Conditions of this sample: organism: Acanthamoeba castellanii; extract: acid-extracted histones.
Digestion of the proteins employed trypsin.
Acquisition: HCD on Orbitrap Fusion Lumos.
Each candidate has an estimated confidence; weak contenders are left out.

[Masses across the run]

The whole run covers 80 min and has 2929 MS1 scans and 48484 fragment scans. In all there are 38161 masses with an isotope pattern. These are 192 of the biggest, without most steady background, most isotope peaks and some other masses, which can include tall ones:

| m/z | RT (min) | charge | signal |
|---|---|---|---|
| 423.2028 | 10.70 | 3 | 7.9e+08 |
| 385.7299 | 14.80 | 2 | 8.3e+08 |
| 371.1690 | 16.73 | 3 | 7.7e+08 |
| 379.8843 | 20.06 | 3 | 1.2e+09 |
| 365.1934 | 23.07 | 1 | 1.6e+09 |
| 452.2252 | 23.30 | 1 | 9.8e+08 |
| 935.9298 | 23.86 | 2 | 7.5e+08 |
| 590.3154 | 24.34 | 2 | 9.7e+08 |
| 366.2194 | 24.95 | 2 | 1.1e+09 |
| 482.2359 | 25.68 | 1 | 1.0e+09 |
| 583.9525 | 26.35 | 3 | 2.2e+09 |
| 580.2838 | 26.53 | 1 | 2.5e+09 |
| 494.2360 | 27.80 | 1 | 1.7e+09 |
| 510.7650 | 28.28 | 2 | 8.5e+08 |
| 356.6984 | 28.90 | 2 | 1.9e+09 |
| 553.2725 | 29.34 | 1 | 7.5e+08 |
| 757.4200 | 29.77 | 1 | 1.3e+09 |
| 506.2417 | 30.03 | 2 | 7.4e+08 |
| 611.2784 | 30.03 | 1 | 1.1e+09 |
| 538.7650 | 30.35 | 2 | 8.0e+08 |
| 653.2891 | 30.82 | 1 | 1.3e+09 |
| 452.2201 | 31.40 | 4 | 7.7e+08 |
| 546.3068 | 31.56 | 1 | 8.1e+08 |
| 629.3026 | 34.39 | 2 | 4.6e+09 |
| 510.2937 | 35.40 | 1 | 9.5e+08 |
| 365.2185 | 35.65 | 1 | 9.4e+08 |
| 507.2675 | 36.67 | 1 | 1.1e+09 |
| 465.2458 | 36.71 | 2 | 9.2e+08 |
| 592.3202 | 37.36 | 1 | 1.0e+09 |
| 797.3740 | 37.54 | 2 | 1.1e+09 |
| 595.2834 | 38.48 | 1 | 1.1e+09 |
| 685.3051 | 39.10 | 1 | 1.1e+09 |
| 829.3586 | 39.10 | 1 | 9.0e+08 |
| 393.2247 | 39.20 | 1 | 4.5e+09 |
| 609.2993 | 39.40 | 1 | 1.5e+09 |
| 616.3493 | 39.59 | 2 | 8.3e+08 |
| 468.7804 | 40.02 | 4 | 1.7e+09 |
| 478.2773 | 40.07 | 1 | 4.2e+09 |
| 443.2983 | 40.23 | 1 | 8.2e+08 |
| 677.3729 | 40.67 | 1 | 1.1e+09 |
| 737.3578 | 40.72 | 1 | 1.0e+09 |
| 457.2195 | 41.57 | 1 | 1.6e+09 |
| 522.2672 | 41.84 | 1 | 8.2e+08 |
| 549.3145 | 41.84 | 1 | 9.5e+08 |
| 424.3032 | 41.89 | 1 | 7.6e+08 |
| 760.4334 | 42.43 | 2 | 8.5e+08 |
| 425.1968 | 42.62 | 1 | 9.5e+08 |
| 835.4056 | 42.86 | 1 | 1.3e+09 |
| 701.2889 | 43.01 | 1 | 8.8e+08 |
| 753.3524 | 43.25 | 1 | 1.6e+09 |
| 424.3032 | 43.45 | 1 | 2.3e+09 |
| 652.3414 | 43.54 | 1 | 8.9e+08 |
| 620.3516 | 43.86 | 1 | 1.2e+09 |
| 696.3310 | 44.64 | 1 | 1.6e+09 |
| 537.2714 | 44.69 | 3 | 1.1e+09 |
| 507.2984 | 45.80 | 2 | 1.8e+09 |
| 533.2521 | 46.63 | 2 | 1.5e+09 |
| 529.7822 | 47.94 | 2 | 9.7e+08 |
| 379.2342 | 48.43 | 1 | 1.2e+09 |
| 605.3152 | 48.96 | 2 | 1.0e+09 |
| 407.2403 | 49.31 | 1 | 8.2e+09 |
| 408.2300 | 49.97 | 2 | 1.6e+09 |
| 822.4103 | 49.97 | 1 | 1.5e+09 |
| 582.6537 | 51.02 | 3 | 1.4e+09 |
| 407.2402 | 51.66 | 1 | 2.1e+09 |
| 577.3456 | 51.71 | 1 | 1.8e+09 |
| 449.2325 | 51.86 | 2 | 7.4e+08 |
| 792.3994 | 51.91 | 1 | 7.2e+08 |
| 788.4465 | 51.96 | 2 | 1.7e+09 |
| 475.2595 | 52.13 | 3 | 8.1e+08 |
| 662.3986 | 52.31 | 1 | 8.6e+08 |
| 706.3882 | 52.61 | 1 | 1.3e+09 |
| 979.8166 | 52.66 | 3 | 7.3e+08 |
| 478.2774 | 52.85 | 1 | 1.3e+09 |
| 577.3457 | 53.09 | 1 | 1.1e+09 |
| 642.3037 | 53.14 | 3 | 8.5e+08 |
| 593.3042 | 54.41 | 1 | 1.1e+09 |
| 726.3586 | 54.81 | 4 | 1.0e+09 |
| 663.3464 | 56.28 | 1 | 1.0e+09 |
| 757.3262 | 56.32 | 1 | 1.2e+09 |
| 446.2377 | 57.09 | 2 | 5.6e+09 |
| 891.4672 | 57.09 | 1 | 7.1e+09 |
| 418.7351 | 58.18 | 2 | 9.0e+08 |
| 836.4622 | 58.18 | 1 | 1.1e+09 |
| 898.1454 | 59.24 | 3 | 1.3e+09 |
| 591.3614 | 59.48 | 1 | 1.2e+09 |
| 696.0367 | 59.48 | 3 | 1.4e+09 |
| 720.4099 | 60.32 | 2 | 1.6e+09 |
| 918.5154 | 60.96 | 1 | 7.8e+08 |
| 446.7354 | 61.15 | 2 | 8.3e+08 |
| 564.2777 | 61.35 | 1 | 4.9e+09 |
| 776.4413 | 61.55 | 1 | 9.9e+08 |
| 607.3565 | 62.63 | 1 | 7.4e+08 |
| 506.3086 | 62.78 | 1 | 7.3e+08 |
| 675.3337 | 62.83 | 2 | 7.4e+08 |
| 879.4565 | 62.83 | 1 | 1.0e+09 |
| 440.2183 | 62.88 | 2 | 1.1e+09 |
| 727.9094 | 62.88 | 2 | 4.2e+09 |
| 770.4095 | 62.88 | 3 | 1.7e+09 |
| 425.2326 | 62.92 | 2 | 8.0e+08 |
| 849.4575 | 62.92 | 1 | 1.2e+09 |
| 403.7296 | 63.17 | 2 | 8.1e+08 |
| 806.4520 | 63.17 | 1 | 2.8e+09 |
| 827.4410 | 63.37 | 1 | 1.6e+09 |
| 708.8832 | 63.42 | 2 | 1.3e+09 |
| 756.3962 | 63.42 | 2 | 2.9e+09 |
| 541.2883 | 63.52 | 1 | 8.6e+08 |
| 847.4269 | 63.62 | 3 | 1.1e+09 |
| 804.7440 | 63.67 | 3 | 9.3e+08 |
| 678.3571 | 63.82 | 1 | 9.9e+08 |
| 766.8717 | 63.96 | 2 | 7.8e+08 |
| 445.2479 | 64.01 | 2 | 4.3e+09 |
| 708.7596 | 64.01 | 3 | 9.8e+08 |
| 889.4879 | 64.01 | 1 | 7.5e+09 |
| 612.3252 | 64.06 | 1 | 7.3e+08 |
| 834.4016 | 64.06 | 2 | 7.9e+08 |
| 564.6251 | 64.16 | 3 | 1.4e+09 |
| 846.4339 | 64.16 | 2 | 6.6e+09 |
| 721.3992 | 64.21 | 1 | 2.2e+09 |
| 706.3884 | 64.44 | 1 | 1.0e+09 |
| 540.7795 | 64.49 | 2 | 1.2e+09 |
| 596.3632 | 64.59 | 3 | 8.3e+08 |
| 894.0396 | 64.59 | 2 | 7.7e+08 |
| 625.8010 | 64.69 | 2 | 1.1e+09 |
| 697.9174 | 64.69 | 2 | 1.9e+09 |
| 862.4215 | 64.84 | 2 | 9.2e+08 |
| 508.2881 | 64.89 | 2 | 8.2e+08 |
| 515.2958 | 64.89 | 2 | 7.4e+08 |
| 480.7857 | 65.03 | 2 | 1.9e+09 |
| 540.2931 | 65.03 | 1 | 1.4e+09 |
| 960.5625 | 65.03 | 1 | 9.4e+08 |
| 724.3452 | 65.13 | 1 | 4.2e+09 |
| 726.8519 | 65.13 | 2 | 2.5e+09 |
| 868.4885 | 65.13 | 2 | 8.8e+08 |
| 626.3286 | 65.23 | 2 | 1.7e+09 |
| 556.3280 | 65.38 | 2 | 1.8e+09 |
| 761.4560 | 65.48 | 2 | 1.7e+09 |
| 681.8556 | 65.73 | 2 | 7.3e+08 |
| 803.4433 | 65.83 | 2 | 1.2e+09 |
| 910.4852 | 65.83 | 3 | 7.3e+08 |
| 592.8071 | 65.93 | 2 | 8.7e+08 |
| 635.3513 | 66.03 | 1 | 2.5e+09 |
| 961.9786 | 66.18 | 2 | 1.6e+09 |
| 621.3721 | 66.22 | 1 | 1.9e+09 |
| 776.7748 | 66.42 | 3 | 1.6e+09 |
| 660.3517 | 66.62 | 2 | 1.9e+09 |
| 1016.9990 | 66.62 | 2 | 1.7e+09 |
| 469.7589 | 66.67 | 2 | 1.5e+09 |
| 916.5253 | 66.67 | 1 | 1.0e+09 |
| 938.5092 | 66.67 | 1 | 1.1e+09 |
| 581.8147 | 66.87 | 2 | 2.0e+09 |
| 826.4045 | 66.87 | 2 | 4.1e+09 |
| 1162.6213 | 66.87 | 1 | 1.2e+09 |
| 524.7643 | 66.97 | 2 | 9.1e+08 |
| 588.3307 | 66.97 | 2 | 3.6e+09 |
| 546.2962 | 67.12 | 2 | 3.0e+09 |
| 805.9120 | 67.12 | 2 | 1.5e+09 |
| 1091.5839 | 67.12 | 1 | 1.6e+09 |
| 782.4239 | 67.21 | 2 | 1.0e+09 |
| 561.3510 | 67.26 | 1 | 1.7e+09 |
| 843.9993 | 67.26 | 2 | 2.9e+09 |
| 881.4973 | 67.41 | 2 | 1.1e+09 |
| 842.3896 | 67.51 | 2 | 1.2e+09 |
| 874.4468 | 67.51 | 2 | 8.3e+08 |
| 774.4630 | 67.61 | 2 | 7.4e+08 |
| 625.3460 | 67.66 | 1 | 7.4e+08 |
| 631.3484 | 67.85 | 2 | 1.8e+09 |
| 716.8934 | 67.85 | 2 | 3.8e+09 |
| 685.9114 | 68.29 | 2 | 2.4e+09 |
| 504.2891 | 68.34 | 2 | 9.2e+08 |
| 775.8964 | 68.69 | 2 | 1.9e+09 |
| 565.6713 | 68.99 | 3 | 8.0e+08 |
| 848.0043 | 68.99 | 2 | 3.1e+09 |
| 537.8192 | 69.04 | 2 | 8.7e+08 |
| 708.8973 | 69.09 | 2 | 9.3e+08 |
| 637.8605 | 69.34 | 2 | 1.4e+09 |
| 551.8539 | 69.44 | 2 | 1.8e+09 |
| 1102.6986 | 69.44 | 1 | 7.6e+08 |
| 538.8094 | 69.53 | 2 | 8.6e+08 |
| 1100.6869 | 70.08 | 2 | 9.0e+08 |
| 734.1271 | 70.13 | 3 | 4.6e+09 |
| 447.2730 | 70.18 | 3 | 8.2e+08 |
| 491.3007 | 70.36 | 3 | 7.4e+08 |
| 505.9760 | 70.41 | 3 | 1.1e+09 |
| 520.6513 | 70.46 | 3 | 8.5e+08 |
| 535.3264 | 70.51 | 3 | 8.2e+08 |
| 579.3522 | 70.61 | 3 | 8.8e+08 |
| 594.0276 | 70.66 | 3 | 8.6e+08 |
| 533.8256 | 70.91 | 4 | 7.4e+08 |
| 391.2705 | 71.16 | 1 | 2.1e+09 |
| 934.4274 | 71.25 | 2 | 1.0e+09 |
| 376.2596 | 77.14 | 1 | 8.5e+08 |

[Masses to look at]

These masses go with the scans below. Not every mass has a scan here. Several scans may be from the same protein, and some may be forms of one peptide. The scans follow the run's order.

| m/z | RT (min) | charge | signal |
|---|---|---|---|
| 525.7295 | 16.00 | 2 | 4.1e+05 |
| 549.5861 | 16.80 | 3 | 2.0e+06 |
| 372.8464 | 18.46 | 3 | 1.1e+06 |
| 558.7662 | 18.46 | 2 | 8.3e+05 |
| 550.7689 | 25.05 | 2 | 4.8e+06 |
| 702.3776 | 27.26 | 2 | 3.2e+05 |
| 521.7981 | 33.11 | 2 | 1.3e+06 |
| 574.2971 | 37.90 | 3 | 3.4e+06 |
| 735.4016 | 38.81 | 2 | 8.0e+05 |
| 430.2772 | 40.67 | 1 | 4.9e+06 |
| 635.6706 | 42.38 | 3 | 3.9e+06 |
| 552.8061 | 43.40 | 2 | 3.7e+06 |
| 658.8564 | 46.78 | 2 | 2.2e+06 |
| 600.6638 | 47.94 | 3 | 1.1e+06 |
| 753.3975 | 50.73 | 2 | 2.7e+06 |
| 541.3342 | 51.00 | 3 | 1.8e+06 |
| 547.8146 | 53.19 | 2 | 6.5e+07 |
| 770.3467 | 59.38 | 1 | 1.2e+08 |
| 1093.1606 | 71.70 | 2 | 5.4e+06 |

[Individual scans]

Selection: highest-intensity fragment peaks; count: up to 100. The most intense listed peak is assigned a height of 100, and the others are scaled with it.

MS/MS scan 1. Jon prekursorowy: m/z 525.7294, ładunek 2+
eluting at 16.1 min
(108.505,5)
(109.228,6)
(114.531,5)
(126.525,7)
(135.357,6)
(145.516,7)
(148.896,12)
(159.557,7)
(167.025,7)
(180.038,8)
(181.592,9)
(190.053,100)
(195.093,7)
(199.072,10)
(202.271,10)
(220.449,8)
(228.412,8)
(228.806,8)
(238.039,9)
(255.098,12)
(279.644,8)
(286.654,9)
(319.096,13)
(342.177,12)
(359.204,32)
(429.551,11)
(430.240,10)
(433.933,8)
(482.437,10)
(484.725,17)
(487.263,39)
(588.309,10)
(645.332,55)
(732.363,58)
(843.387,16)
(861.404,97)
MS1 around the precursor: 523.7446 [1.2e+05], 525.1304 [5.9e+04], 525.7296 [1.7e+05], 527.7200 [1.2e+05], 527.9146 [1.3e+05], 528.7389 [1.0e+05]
Top hit: [+42.0106]-M[+15.9949]ESGTGAPSR
Certainty: 0.99
Protein: Uncharacterized protein (NVIE_013050, A0A060HJU2, Nitrososphaera viennensis)
Annotated peaks: y3 (359.20), y4 (430.24), y5 (487.26), y6 (588.31), y7 (645.33), y8 (732.36), y9 (861.40), b1 (190.05), b2 (319.10), y3-NH3 (342.18), y9-H2O (843.39), b2-CH4SO (255.10)

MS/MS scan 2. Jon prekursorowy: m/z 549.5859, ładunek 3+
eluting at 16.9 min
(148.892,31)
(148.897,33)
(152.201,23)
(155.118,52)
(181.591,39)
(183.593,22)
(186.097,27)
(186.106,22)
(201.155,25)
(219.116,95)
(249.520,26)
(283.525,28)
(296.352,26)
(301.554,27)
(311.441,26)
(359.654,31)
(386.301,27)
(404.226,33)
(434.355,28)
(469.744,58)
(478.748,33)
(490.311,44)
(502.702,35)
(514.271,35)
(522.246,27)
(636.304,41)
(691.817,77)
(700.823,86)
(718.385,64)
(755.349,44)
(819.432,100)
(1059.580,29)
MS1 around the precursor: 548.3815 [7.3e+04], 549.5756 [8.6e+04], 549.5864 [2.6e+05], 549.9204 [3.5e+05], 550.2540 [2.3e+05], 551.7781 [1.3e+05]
Top hit: M[+15.9949]VEDEAHTSNLTQR
Certainty: 0.99
Protein: Exosome complex RNA-binding protein (ecr, A0A060HLZ5, Nitrososphaera viennensis)
Annotated peaks: y3 (404.23), y6 (718.39), y7 (819.43), y8 2+ (478.75), y9 2+ (514.27), y11 2+ (636.30), y12 2+ (700.82), y8-H2O 2+ (469.74), y12-H2O 2+ (691.82), a2 (219.12)

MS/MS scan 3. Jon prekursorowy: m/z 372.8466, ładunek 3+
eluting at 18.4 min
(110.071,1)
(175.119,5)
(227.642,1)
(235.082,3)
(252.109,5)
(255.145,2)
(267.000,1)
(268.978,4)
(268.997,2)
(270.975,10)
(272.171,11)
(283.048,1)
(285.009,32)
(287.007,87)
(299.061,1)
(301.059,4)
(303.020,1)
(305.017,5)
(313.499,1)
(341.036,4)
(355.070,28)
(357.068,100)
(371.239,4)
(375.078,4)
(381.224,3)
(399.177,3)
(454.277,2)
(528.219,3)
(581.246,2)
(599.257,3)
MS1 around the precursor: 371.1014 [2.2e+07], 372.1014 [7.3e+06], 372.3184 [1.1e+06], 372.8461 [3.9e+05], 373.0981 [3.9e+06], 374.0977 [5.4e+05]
Top hit: NHFEAM[+15.9949]VPR
Certainty: 0.90
Protein: Ferritin, Dps family protein (dps3, A0A060HM71, Nitrososphaera viennensis)
Annotated peaks: y1 (175.12), y2 (272.17), y3 (371.24), b2 (252.11), b3 (399.18), b4 (528.22), b5 (599.26), y2-NH3 (255.15), y4-CH4SO (454.28), b2-NH3 (235.08), b5-H2O (581.25), imm. H (110.07)

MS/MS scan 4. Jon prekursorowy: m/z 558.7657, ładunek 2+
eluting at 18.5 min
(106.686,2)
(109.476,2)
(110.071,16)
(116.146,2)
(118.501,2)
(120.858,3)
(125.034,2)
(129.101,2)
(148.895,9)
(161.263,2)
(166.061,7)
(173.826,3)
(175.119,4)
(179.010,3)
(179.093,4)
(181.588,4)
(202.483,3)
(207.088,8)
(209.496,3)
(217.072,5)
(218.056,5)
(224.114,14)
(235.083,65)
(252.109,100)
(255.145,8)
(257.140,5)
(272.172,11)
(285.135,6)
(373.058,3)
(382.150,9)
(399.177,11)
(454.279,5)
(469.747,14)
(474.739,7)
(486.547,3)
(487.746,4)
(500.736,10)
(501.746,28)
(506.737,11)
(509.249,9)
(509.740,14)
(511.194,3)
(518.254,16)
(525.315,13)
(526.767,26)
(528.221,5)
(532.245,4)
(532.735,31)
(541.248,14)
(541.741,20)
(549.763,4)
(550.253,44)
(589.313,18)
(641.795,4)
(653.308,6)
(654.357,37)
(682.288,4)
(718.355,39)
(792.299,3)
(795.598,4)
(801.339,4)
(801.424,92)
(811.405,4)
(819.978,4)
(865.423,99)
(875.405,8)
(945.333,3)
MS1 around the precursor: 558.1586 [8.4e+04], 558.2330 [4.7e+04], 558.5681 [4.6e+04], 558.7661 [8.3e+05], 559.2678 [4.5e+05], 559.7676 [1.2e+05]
The same neutral mass as scan 3, at another charge and at about the same time. Recurring here: scan 3's b2, b3, b4, y1 and y2.
Top hit: NHFEAM[+15.9949]VPR
Certainty: 0.99
Protein: Ferritin, Dps family protein (dps3, A0A060HM71, Nitrososphaera viennensis)
Annotated peaks: y1 (175.12), y2 (272.17), y5 (589.31), y6 (718.36), y7 (865.42), y8 2+ (501.75), b2 (252.11), b3 (399.18), b4 (528.22), y2-NH3 (255.15), y4-CH4SO (454.28), y5-CH4SO (525.32), y6-CH4SO (654.36), y7-CH4SO (801.42), y8-CH4SO 2+ (469.75), b2-NH3 (235.08), b3-NH3 (382.15), b4-NH3 (511.19), a2 (224.11), precursor-CH4SO 2+ (526.77), precursor-H2O 2+ (549.76), precursor-NH3 2+ (550.25), int HF-CO (257.14), int HF (285.14), imm. H (110.07)

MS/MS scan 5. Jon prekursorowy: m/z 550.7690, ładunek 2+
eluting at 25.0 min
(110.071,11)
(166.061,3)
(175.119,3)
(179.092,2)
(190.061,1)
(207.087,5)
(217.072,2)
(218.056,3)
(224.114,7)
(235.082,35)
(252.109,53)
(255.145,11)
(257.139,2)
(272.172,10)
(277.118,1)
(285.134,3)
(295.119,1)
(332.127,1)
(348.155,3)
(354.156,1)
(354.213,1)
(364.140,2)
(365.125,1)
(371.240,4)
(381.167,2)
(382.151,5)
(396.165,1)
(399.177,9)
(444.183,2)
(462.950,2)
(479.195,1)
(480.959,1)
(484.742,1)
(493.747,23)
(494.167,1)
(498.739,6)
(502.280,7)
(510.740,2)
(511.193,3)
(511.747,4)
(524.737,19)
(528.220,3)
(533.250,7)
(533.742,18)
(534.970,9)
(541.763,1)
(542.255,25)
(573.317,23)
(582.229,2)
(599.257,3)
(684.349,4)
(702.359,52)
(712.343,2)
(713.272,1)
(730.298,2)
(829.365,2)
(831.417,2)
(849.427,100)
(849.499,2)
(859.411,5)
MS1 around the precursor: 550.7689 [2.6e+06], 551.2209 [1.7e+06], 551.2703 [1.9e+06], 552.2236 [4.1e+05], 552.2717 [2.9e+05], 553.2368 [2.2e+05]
Against scan 4, this peptide measures about 15.99 Da lighter. Recurring here: that scan's b2, b3, b4, y1 and y2. Shifted by that mass, divided by the ion's charge: scan 4's y5 to 573.32, y6 to 702.36, y7 to 849.43, y8 2+ to 493.75.
Top hit: NHFEAMVPR
Certainty: 0.99
Protein: Ferritin, Dps family protein (dps3, A0A060HM71, Nitrososphaera viennensis)
Annotated peaks: y1 (175.12), y2 (272.17), y3 (371.24), y4 (502.28), y5 (573.32), y6 (702.36), y7 (849.43), y8 2+ (493.75), b2 (252.11), b3 (399.18), b4 (528.22), b5 (599.26), b6 (730.30), b7 (829.37), y2-NH3 (255.15), y3-NH3 (354.21), y6-H2O (684.35), y7-H2O (831.42), y8-H2O 2+ (484.74), b2-NH3 (235.08), b3-H2O (381.17), b3-NH3 (382.15), b4-NH3 (511.19), b5-NH3 (582.23), b6-NH3 (713.27), a2 (224.11), precursor-H2O 2+ (541.76), precursor-NH3 2+ (542.26), int HF-CO (257.14), int FE (277.12), int HF (285.13), int EAM (332.13), int FEA (348.16), int FEAM (479.20), imm. H (110.07)

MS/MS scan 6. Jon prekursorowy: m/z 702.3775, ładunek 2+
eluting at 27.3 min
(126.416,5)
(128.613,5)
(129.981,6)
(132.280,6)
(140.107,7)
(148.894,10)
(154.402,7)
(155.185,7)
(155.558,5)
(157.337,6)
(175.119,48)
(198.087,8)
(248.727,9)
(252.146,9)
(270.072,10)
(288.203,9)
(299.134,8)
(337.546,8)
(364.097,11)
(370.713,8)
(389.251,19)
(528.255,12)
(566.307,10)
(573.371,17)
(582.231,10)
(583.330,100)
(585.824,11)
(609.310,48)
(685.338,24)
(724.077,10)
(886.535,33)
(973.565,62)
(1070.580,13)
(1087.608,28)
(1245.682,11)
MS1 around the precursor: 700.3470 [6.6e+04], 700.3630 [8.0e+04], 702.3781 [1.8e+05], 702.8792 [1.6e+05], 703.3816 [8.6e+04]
Top hit: ASGTNSK[+56.0262]EK[+56.0262]TLR
Certainty: 0.90
Protein: SMC-Scp complex subunit ScpB (NVIE_006990, A0A060HP20, Nitrososphaera viennensis)
Annotated peaks: y1 (175.12), y2 (288.20), y3 (389.25), y4 (573.37), y6 (886.54), y7 (973.57), y8 (1087.61), y10 (1245.68), y8-NH3 (1070.58), y9-H2O 2+ (585.82), b3-H2O (198.09), b4-H2O (299.13)

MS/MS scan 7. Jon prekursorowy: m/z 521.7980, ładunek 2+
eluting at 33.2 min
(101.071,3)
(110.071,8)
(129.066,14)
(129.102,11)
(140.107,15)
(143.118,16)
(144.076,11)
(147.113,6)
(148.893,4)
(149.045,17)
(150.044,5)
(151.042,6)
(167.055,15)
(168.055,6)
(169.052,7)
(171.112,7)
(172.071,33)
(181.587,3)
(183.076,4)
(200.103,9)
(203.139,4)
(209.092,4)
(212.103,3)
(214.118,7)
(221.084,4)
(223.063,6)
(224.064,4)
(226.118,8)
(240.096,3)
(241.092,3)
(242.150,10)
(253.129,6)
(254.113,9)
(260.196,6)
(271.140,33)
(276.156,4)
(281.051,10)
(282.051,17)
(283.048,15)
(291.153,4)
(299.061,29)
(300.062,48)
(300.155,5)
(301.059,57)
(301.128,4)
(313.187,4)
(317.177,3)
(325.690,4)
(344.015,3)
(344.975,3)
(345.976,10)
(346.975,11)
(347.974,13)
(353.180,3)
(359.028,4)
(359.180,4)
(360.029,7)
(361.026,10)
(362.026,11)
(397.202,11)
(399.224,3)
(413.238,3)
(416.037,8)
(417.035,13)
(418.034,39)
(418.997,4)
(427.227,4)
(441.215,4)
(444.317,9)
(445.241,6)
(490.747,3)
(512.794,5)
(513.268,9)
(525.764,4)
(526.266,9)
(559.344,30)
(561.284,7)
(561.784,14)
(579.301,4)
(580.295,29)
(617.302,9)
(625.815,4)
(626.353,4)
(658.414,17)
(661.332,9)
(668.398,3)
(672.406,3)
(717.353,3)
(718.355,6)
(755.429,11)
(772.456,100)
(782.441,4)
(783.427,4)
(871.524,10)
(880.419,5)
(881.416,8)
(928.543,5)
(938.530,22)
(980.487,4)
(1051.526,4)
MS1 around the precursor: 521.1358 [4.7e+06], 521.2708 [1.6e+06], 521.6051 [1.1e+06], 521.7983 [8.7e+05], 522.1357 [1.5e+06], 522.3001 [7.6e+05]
Top hit: NGVNVDK[+56.0262]LK
Certainty: 0.90
Protein: Ferritin, Dps family protein (dps3, A0A060HM71, Nitrososphaera viennensis)
Annotated peaks: y1 (147.11), y2 (260.20), y3 (444.32), y4 (559.34), y5 (658.41), y6 (772.46), y7 (871.52), y8 (928.54), b2 (172.07), b3 (271.14), y1-H2O (129.10), y6-NH3 (755.43), b3-H2O (253.13), b3-NH3 (254.11), a2 (144.08), precursor-H2O 2+ (512.79), int VNV (313.19), int VDK[+56.0262] (399.22), int DK[+56.0262]L (413.24), int NVDK[+56.0262] (513.27)

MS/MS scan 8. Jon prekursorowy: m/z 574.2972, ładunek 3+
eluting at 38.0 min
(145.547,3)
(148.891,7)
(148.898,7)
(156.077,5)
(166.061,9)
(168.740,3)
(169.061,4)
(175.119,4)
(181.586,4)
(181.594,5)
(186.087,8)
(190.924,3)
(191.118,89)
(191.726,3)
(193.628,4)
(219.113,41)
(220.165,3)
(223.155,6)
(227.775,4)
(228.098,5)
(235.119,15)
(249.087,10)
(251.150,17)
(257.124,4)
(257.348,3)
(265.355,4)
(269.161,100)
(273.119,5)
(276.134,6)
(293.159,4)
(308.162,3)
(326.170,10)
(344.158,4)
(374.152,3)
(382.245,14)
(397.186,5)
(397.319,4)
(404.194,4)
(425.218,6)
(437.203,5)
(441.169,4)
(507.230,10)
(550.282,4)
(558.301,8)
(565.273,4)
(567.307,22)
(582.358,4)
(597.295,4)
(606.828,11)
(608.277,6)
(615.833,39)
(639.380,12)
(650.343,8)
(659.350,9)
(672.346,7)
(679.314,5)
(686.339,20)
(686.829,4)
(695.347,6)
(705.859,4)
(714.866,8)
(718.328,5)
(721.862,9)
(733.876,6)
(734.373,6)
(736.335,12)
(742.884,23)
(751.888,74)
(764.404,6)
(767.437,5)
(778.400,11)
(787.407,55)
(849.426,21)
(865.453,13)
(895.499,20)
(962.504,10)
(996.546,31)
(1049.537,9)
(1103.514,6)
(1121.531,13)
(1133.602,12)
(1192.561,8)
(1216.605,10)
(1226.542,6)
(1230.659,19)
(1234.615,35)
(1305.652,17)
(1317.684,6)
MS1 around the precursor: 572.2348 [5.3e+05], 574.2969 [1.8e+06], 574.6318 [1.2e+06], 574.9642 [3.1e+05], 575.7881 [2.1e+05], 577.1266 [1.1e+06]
Top hit: FAGQSPHTGAQGSLIHL
Certainty: 0.99
Protein: Ferritin, Dps family protein (dps3, A0A060HM71, Nitrososphaera viennensis)
Annotated peaks: y2 (269.16), y3 (382.25), y5 (582.36), y6 (639.38), y7 (767.44), y9 (895.50), y10 (996.55), y11 (1133.60), y11 2+ (567.31), y12 (1230.66), y12 2+ (615.83), y13 (1317.68), y13 2+ (659.35), y15 2+ (751.89), y16 2+ (787.41), b2 (219.11), b3 (276.13), b4 (404.19), y2-H2O (251.15), y11-H2O 2+ (558.30), y12-H2O 2+ (606.83), y13-H2O 2+ (650.34), y14-NH3 2+ (714.87), y15-H2O 2+ (742.88), y16-H2O 2+ (778.40), a2 (191.12), int GQ (186.09), int PH (235.12), int AGQ (257.12), int GQS (273.12), int AGQS (344.16)

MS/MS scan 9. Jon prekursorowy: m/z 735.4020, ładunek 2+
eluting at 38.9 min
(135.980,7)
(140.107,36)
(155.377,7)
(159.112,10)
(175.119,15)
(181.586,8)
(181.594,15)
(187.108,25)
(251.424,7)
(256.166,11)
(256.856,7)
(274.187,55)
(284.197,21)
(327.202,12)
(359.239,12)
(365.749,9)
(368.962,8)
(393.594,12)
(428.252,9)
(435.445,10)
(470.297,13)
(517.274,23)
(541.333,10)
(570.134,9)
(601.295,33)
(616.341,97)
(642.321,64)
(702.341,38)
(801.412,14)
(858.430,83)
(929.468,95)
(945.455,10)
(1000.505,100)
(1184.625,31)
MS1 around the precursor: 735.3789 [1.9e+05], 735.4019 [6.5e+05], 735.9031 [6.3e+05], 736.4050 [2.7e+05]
Top hit: SVVK[+56.0262]AAGVTPDDVR
Certainty: 0.90
Protein: Large ribosomal subunit protein P1 (rpl12p, A0A060HQZ0, Nitrososphaera viennensis)
Annotated peaks: y1 (175.12), y2 (274.19), y5 (601.30), y6 (702.34), y7 (801.41), y8 (858.43), y9 (929.47), y10 (1000.51), y11 (1184.63), b2 (187.11), b4 (470.30), b5 (541.33), a2 (159.11), int K[+56.0262]A (256.17), int VK[+56.0262] (284.20), int K[+56.0262]AA (327.20)

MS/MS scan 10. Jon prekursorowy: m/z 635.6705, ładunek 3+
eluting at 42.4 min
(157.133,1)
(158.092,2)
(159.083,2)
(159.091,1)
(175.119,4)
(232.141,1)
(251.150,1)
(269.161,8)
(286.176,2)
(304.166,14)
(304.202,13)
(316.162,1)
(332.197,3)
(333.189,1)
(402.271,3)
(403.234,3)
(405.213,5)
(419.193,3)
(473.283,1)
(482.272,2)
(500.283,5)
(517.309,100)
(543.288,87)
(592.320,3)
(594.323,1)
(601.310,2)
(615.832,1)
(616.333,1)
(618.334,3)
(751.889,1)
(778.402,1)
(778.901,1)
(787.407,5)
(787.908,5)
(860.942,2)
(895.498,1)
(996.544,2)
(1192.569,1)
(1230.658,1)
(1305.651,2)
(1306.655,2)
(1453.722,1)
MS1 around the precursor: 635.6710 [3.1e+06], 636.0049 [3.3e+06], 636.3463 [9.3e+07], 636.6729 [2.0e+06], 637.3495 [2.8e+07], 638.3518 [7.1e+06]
Top hit: K[+56.0262]FAGQSPHTGAQGSLIHL
Certainty: 0.35
Protein: Ferritin, Dps family protein (dps3, A0A060HM71, Nitrososphaera viennensis), if the peptide is right
Annotated peaks: y2 (269.16), y9 (895.50), y10 (996.54), y12 (1230.66), y12 2+ (615.83), y15 2+ (751.89), y16 2+ (787.41), y17 2+ (860.94), b2 (332.20), b3 (403.23), y2-H2O (251.15), y16-H2O 2+ (778.40), y16-NH3 2+ (778.90), a1 (157.13), a2 (304.20), y12 2+ isotope (616.33), y16 2+ isotope (787.91)

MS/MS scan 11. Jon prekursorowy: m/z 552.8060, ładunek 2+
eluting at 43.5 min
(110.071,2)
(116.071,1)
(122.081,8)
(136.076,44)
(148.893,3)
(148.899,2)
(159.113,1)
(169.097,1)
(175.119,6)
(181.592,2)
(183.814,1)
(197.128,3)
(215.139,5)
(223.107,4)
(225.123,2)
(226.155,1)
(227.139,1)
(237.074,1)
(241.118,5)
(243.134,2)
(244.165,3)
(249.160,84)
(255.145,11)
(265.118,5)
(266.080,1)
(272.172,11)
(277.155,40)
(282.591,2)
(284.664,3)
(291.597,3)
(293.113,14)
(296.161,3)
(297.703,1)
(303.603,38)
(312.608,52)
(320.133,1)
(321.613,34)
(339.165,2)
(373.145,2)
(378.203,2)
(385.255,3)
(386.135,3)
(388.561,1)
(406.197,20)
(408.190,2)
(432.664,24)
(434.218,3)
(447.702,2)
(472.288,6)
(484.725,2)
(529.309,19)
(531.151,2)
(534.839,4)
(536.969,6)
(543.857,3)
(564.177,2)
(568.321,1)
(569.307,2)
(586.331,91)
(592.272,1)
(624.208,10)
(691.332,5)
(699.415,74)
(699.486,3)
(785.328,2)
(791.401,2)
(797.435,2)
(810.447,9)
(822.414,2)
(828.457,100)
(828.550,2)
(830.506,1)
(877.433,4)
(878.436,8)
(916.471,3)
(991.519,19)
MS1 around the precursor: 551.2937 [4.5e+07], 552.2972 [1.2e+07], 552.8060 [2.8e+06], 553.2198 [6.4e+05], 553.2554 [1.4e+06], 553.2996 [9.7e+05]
Top hit: LYELGGSLPR
Certainty: 0.99
Protein: Ferritin, Dps family protein (dps3, A0A060HM71, Nitrososphaera viennensis)
Annotated peaks: y1 (175.12), y2 (272.17), y3 (385.26), y4 (472.29), y5 (529.31), y6 (586.33), y7 (699.42), y8 (828.46), y9 (991.52), b2 (277.16), b3 (406.20), y2-NH3 (255.15), y6-H2O (568.32), y6-NH3 (569.31), y6-H2O 2+ (284.66), y8-H2O (810.45), a2 (249.16), a3 (378.20), int EL-CO (215.14), int EL-H2O (225.12), int EL (243.13), int YE-CO (265.12), int YE (293.11), imm. Y (136.08)

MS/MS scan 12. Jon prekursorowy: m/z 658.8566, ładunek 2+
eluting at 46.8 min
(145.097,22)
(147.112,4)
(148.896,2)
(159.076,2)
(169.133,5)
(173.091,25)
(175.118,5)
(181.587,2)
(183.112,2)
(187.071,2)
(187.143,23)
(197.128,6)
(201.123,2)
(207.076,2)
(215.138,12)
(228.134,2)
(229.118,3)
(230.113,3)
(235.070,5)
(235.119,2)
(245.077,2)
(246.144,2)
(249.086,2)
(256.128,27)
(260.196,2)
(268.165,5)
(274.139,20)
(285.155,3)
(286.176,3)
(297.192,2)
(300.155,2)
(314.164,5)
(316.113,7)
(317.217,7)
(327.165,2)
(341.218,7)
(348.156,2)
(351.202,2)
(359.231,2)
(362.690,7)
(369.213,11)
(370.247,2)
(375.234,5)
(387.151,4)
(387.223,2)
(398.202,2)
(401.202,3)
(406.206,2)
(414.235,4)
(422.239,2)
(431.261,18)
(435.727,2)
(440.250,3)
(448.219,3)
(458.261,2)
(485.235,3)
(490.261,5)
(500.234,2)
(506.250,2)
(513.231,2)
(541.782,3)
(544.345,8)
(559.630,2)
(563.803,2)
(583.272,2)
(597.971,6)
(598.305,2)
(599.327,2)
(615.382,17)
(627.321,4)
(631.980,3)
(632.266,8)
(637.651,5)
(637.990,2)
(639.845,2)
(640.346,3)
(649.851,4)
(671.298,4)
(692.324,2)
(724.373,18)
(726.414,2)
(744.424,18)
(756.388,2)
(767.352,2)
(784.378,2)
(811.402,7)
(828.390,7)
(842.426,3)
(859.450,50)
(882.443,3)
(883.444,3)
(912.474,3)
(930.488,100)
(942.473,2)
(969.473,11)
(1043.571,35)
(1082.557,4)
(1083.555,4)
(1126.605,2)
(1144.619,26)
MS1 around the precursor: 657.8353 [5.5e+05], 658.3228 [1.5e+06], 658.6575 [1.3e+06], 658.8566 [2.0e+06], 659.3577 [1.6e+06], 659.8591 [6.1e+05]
Top hit: TATLADEAINGLK
Certainty: 0.99
Protein: Uncharacterized protein (NVIE_007960, A0A060HN70, Nitrososphaera viennensis)
Annotated peaks: y1 (147.11), y2 (260.20), y3 (317.22), y4 (431.26), y5 (544.35), y6 (615.38), y7 (744.42), y8 (859.45), y9 (930.49), y10 (1043.57), y11 (1144.62), b2 (173.09), b3 (274.14), b4 (387.22), b5 (458.26), y4-NH3 (414.24), y7-H2O (726.41), y8-NH3 (842.43), y9-H2O (912.47), y11-H2O (1126.61), y11-H2O 2+ (563.80), y12-H2O 2+ (599.33), b3-H2O (256.13), b4-H2O (369.21), b5-H2O (440.25), a2 (145.10), a3 (246.14), a4 (359.23), precursor-H2O 2+ (649.85), int AD-CO (159.08), int AD (187.07), int TL-CO (187.14), int TL-H2O (197.13), int TL (215.14), int IN (228.13), int DE (245.08), int ATL-H2O (268.17), int ING (285.16), int ATL (286.18), int LAD (300.16), int ADE (316.11), int ADEA (387.15), int TLAD (401.20)

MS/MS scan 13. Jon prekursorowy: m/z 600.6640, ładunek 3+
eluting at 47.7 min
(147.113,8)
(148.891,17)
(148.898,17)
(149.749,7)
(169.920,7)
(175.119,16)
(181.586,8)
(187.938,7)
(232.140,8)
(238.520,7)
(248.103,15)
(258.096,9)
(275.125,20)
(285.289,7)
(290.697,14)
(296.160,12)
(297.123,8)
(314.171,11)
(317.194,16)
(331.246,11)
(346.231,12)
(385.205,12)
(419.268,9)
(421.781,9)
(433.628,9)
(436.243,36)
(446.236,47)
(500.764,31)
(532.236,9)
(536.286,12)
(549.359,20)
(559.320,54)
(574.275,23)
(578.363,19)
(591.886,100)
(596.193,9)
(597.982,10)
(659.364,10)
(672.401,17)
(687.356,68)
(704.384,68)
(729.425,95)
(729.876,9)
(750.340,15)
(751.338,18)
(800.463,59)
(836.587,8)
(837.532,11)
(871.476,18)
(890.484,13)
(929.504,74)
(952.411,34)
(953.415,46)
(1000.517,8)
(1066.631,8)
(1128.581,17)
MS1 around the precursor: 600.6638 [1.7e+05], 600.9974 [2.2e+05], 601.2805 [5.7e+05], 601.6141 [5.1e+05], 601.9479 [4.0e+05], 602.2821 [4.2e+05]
Top hit: HHLDALK[+56.0262]EAGLIEAAR
Certainty: 0.90
Protein: Putative transcriptional regulator, ArsR family (NVIE_005180, A0A060HDA8, Nitrososphaera viennensis)
Annotated peaks: y1 (175.12), y3 (317.19), y4 (446.24), y5 (559.32), y6 (672.40), y7 (729.43), y8 (800.46), y9 (929.50), b2 (275.13), b5 (574.28), b6 (687.36), b7 (871.48), b7 2+ (436.24), b8 (1000.52), b8 2+ (500.76), b9 2+ (536.29), b10 (1128.58), a6 (659.36), int K[+56.0262]E-H2O (296.16), int K[+56.0262]E (314.17), int K[+56.0262]EA (385.21)

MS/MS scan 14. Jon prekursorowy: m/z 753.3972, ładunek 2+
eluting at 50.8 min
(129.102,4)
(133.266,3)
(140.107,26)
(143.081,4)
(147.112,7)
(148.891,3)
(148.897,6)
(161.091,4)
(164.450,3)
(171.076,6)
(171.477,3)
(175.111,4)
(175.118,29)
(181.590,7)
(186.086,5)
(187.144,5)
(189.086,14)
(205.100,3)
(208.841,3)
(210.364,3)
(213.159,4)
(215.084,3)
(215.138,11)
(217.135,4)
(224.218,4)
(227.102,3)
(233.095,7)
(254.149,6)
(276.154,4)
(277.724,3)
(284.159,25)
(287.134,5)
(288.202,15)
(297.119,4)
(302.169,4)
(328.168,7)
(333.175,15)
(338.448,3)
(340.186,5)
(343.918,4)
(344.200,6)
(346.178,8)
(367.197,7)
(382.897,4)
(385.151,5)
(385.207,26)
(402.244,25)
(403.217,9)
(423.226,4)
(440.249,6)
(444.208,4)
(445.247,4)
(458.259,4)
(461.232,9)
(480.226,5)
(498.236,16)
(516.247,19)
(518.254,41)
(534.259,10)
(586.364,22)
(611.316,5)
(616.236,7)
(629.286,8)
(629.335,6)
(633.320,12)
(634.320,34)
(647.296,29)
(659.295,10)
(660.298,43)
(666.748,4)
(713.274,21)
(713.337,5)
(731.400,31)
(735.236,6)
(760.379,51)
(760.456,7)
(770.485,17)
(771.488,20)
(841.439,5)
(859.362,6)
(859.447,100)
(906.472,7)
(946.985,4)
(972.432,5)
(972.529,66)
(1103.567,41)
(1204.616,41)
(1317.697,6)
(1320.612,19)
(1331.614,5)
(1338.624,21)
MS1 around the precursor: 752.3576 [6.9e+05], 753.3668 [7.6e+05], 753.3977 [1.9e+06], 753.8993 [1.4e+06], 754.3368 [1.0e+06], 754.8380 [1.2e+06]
Top hit: STLTMIVIEGQGEK
Certainty: 0.99
Protein: Putative transcriptional regulator, AsnC family (NVIE_007740, A0A060HHF4, Nitrososphaera viennensis)
Annotated peaks: y1 (147.11), y2 (276.15), y3 (333.18), y4 (461.23), y5 (518.25), y6 (647.30), y7 (760.38), y8 (859.45), y9 (972.53), y10 (1103.57), y11 (1204.62), y12 (1317.70), b2 (189.09), b3 (302.17), b4 (403.22), b5 (534.26), y1-H2O (129.10), y4-NH3 (444.21), y6-H2O (629.29), y8-H2O (841.44), b2-H2O (171.08), b3-H2O (284.16), b4-H2O (385.21), b5-H2O (516.25), b6-H2O (629.34), a2 (161.09), int GQ (186.09), int TL-CO (187.14), int TM-CO (205.10), int IV (213.16), int TM-H2O (215.08), int TL (215.14), int TM (233.10), int LTM-H2O (328.17), int MIV (344.20), int LTM (346.18), int TMIV (445.25)

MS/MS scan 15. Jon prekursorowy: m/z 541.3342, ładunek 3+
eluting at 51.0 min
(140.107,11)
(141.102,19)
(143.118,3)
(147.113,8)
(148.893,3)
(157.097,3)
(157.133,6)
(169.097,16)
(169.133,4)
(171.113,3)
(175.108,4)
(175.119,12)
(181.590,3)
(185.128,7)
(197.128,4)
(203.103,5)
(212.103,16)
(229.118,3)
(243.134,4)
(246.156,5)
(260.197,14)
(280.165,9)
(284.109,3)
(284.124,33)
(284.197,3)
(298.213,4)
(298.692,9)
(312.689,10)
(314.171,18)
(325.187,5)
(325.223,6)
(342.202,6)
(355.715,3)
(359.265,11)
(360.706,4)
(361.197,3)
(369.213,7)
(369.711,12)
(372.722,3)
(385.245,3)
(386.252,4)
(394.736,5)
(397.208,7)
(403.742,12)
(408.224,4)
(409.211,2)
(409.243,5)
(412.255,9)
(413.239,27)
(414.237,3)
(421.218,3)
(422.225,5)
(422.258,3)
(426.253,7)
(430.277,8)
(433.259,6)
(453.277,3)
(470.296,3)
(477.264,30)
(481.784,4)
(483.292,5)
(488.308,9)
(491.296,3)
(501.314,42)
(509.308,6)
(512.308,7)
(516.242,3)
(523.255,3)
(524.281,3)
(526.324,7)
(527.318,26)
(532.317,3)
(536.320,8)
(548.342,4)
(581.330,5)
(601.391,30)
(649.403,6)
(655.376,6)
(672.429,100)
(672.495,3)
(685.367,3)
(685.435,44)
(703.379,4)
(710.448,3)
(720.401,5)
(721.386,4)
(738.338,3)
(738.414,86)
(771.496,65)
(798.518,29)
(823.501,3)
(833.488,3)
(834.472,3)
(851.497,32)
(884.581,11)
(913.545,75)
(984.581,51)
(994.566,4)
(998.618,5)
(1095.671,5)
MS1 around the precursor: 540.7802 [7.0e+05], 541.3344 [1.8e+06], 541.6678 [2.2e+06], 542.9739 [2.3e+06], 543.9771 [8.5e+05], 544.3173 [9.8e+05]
Top hit: TTKPVPNIVALEVLK
Certainty: 0.99
Protein: Ferritin, Dps family protein (dps3, A0A060HM71, Nitrososphaera viennensis)
Annotated peaks: y1 (147.11), y2 (260.20), y3 (359.27), y4 (488.31), y5 (601.39), y6 (672.43), y7 (771.50), y7 2+ (386.25), y8 (884.58), y9 (998.62), y10 (1095.67), y10 2+ (548.34), y13 2+ (710.45), b2 (203.10), b5 (527.32), b6 2+ (312.69), b7 (738.41), b7 2+ (369.71), b8 (851.50), b8 2+ (426.25), y4-H2O (470.30), b3-NH3 (314.17), b3-H2O 2+ (157.10), b5-H2O (509.31), b7-H2O (720.40), b7-NH3 (721.39), b7-H2O 2+ (360.71), b7-NH3 2+ (361.20), b8-H2O (833.49), b8-NH3 (834.47), a2 (175.11), a8 (823.50), int VA-CO (143.12), int AL-CO (157.13), int PV-CO (169.13), int VA (171.11), int AL (185.13), int PV (197.13), int PN (212.10), int EV (229.12), int LE (243.13), int IVA (284.20), int PNI (325.19), int KPV (325.22), int LEV (342.20), int PVPN (408.22), int VALE (413.24)

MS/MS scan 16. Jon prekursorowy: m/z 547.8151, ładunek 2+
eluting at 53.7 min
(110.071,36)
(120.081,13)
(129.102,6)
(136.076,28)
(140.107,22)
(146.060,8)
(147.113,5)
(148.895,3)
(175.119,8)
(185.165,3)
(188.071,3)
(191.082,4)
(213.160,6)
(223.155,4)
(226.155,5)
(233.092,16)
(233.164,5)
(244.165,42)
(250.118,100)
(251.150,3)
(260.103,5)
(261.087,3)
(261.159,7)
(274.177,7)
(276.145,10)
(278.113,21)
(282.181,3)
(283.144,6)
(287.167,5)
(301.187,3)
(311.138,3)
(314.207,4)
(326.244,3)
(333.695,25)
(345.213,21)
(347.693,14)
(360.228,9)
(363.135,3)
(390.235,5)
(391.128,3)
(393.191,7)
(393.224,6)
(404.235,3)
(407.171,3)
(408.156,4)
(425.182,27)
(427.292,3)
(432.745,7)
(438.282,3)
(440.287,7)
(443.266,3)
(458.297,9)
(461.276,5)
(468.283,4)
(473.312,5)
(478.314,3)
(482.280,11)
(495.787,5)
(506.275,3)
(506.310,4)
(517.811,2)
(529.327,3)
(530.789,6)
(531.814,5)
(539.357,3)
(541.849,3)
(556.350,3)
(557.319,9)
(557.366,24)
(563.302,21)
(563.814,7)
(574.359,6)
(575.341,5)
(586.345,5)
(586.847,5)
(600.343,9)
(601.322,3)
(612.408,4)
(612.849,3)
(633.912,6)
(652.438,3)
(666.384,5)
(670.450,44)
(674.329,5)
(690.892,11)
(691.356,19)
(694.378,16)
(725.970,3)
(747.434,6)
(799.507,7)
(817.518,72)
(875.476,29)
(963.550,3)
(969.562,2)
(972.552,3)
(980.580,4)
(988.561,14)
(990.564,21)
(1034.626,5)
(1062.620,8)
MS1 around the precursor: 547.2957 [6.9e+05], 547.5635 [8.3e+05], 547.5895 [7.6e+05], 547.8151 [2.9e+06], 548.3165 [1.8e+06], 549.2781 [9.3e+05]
Top hit: NYFIVLTPK
Certainty: 0.99
Protein: Uncharacterized protein (NVIE_007960, A0A060HN70, Nitrososphaera viennensis)
Annotated peaks: y1 (147.11), y2 (244.17), y3 (345.21), y4 (458.30), y5 (557.37), y6 (670.45), y7 (817.52), y8 (980.58), b2 (278.11), b3 (425.18), y1-H2O (129.10), y2-H2O (226.16), y4-H2O (440.29), y5-H2O (539.36), y6-H2O (652.44), y7-H2O (799.51), y8-NH3 (963.55), y8-NH3 2+ (482.28), b2-H2O (260.10), b2-NH3 (261.09), b3-H2O (407.17), b3-NH3 (408.16), a2 (250.12), int IV-CO (185.17), int IV (213.16), int FI-CO (233.16), int FI (261.16), int YF-CO (283.14), int YF (311.14), int VLT (314.21), int IVL (326.24), int FIV (360.23), int IVLT (427.29), int FIVL (473.31), imm. F (120.08), imm. Y (136.08)

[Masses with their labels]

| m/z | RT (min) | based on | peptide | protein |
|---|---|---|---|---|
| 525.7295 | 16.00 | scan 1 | [+42.0106]-M[+15.9949]ESGTGAPSR | Uncharacterized protein (A0A060HJU2) |
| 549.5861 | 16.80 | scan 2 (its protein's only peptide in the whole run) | M[+15.9949]VEDEAHTSNLTQR | ecr (rests on one peptide) |
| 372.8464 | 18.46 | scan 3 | NHFEAM[+15.9949]VPR | dps3 |
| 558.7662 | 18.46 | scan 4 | NHFEAM[+15.9949]VPR | dps3 |
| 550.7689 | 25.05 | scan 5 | NHFEAMVPR | dps3 |
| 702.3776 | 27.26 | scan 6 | ASGTNSK[+56.0262]EK[+56.0262]TLR | SMC-Scp complex subunit ScpB (A0A060HP20) |
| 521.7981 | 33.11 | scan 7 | NGVNVDK[+56.0262]LK | dps3 |
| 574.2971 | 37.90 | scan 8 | FAGQSPHTGAQGSLIHL | dps3 |
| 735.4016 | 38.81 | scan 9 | SVVK[+56.0262]AAGVTPDDVR | rpl12p |
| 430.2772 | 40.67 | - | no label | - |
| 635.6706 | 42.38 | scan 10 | K[+56.0262]FAGQSPHTGAQGSLIHL (only a guess) | dps3, if the peptide is right |
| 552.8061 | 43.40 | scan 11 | LYELGGSLPR | dps3 |
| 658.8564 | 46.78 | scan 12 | TATLADEAINGLK | Uncharacterized protein (A0A060HN70) |
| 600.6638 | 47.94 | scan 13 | HHLDALK[+56.0262]EAGLIEAAR | Putative transcriptional regulator, ArsR family (A0A060HDA8) |
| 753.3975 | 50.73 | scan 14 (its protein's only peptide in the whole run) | STLTMIVIEGQGEK | Putative transcriptional regulator, AsnC family (A0A060HHF4) (rests on one peptide) |
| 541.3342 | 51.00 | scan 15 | TTKPVPNIVALEVLK | dps3 |
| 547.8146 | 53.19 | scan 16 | NYFIVLTPK | Uncharacterized protein (A0A060HN70) |
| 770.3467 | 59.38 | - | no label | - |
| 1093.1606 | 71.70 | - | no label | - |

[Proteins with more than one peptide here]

- Scans 3, 4, 5, 7, 8, 11 and 15: 5 peptides of Ferritin, Dps family protein (dps3, A0A060HM71, Nitrososphaera viennensis). These scans cover residues 9-23, 25-33, 78-96 and 185-201 of its 201 residues. Scan 10 may belong here too.
- Scans 12 and 16: 2 peptides of Uncharacterized protein (NVIE_007960, A0A060HN70, Nitrososphaera viennensis). These scans cover residues 87-108 of its 108 residues.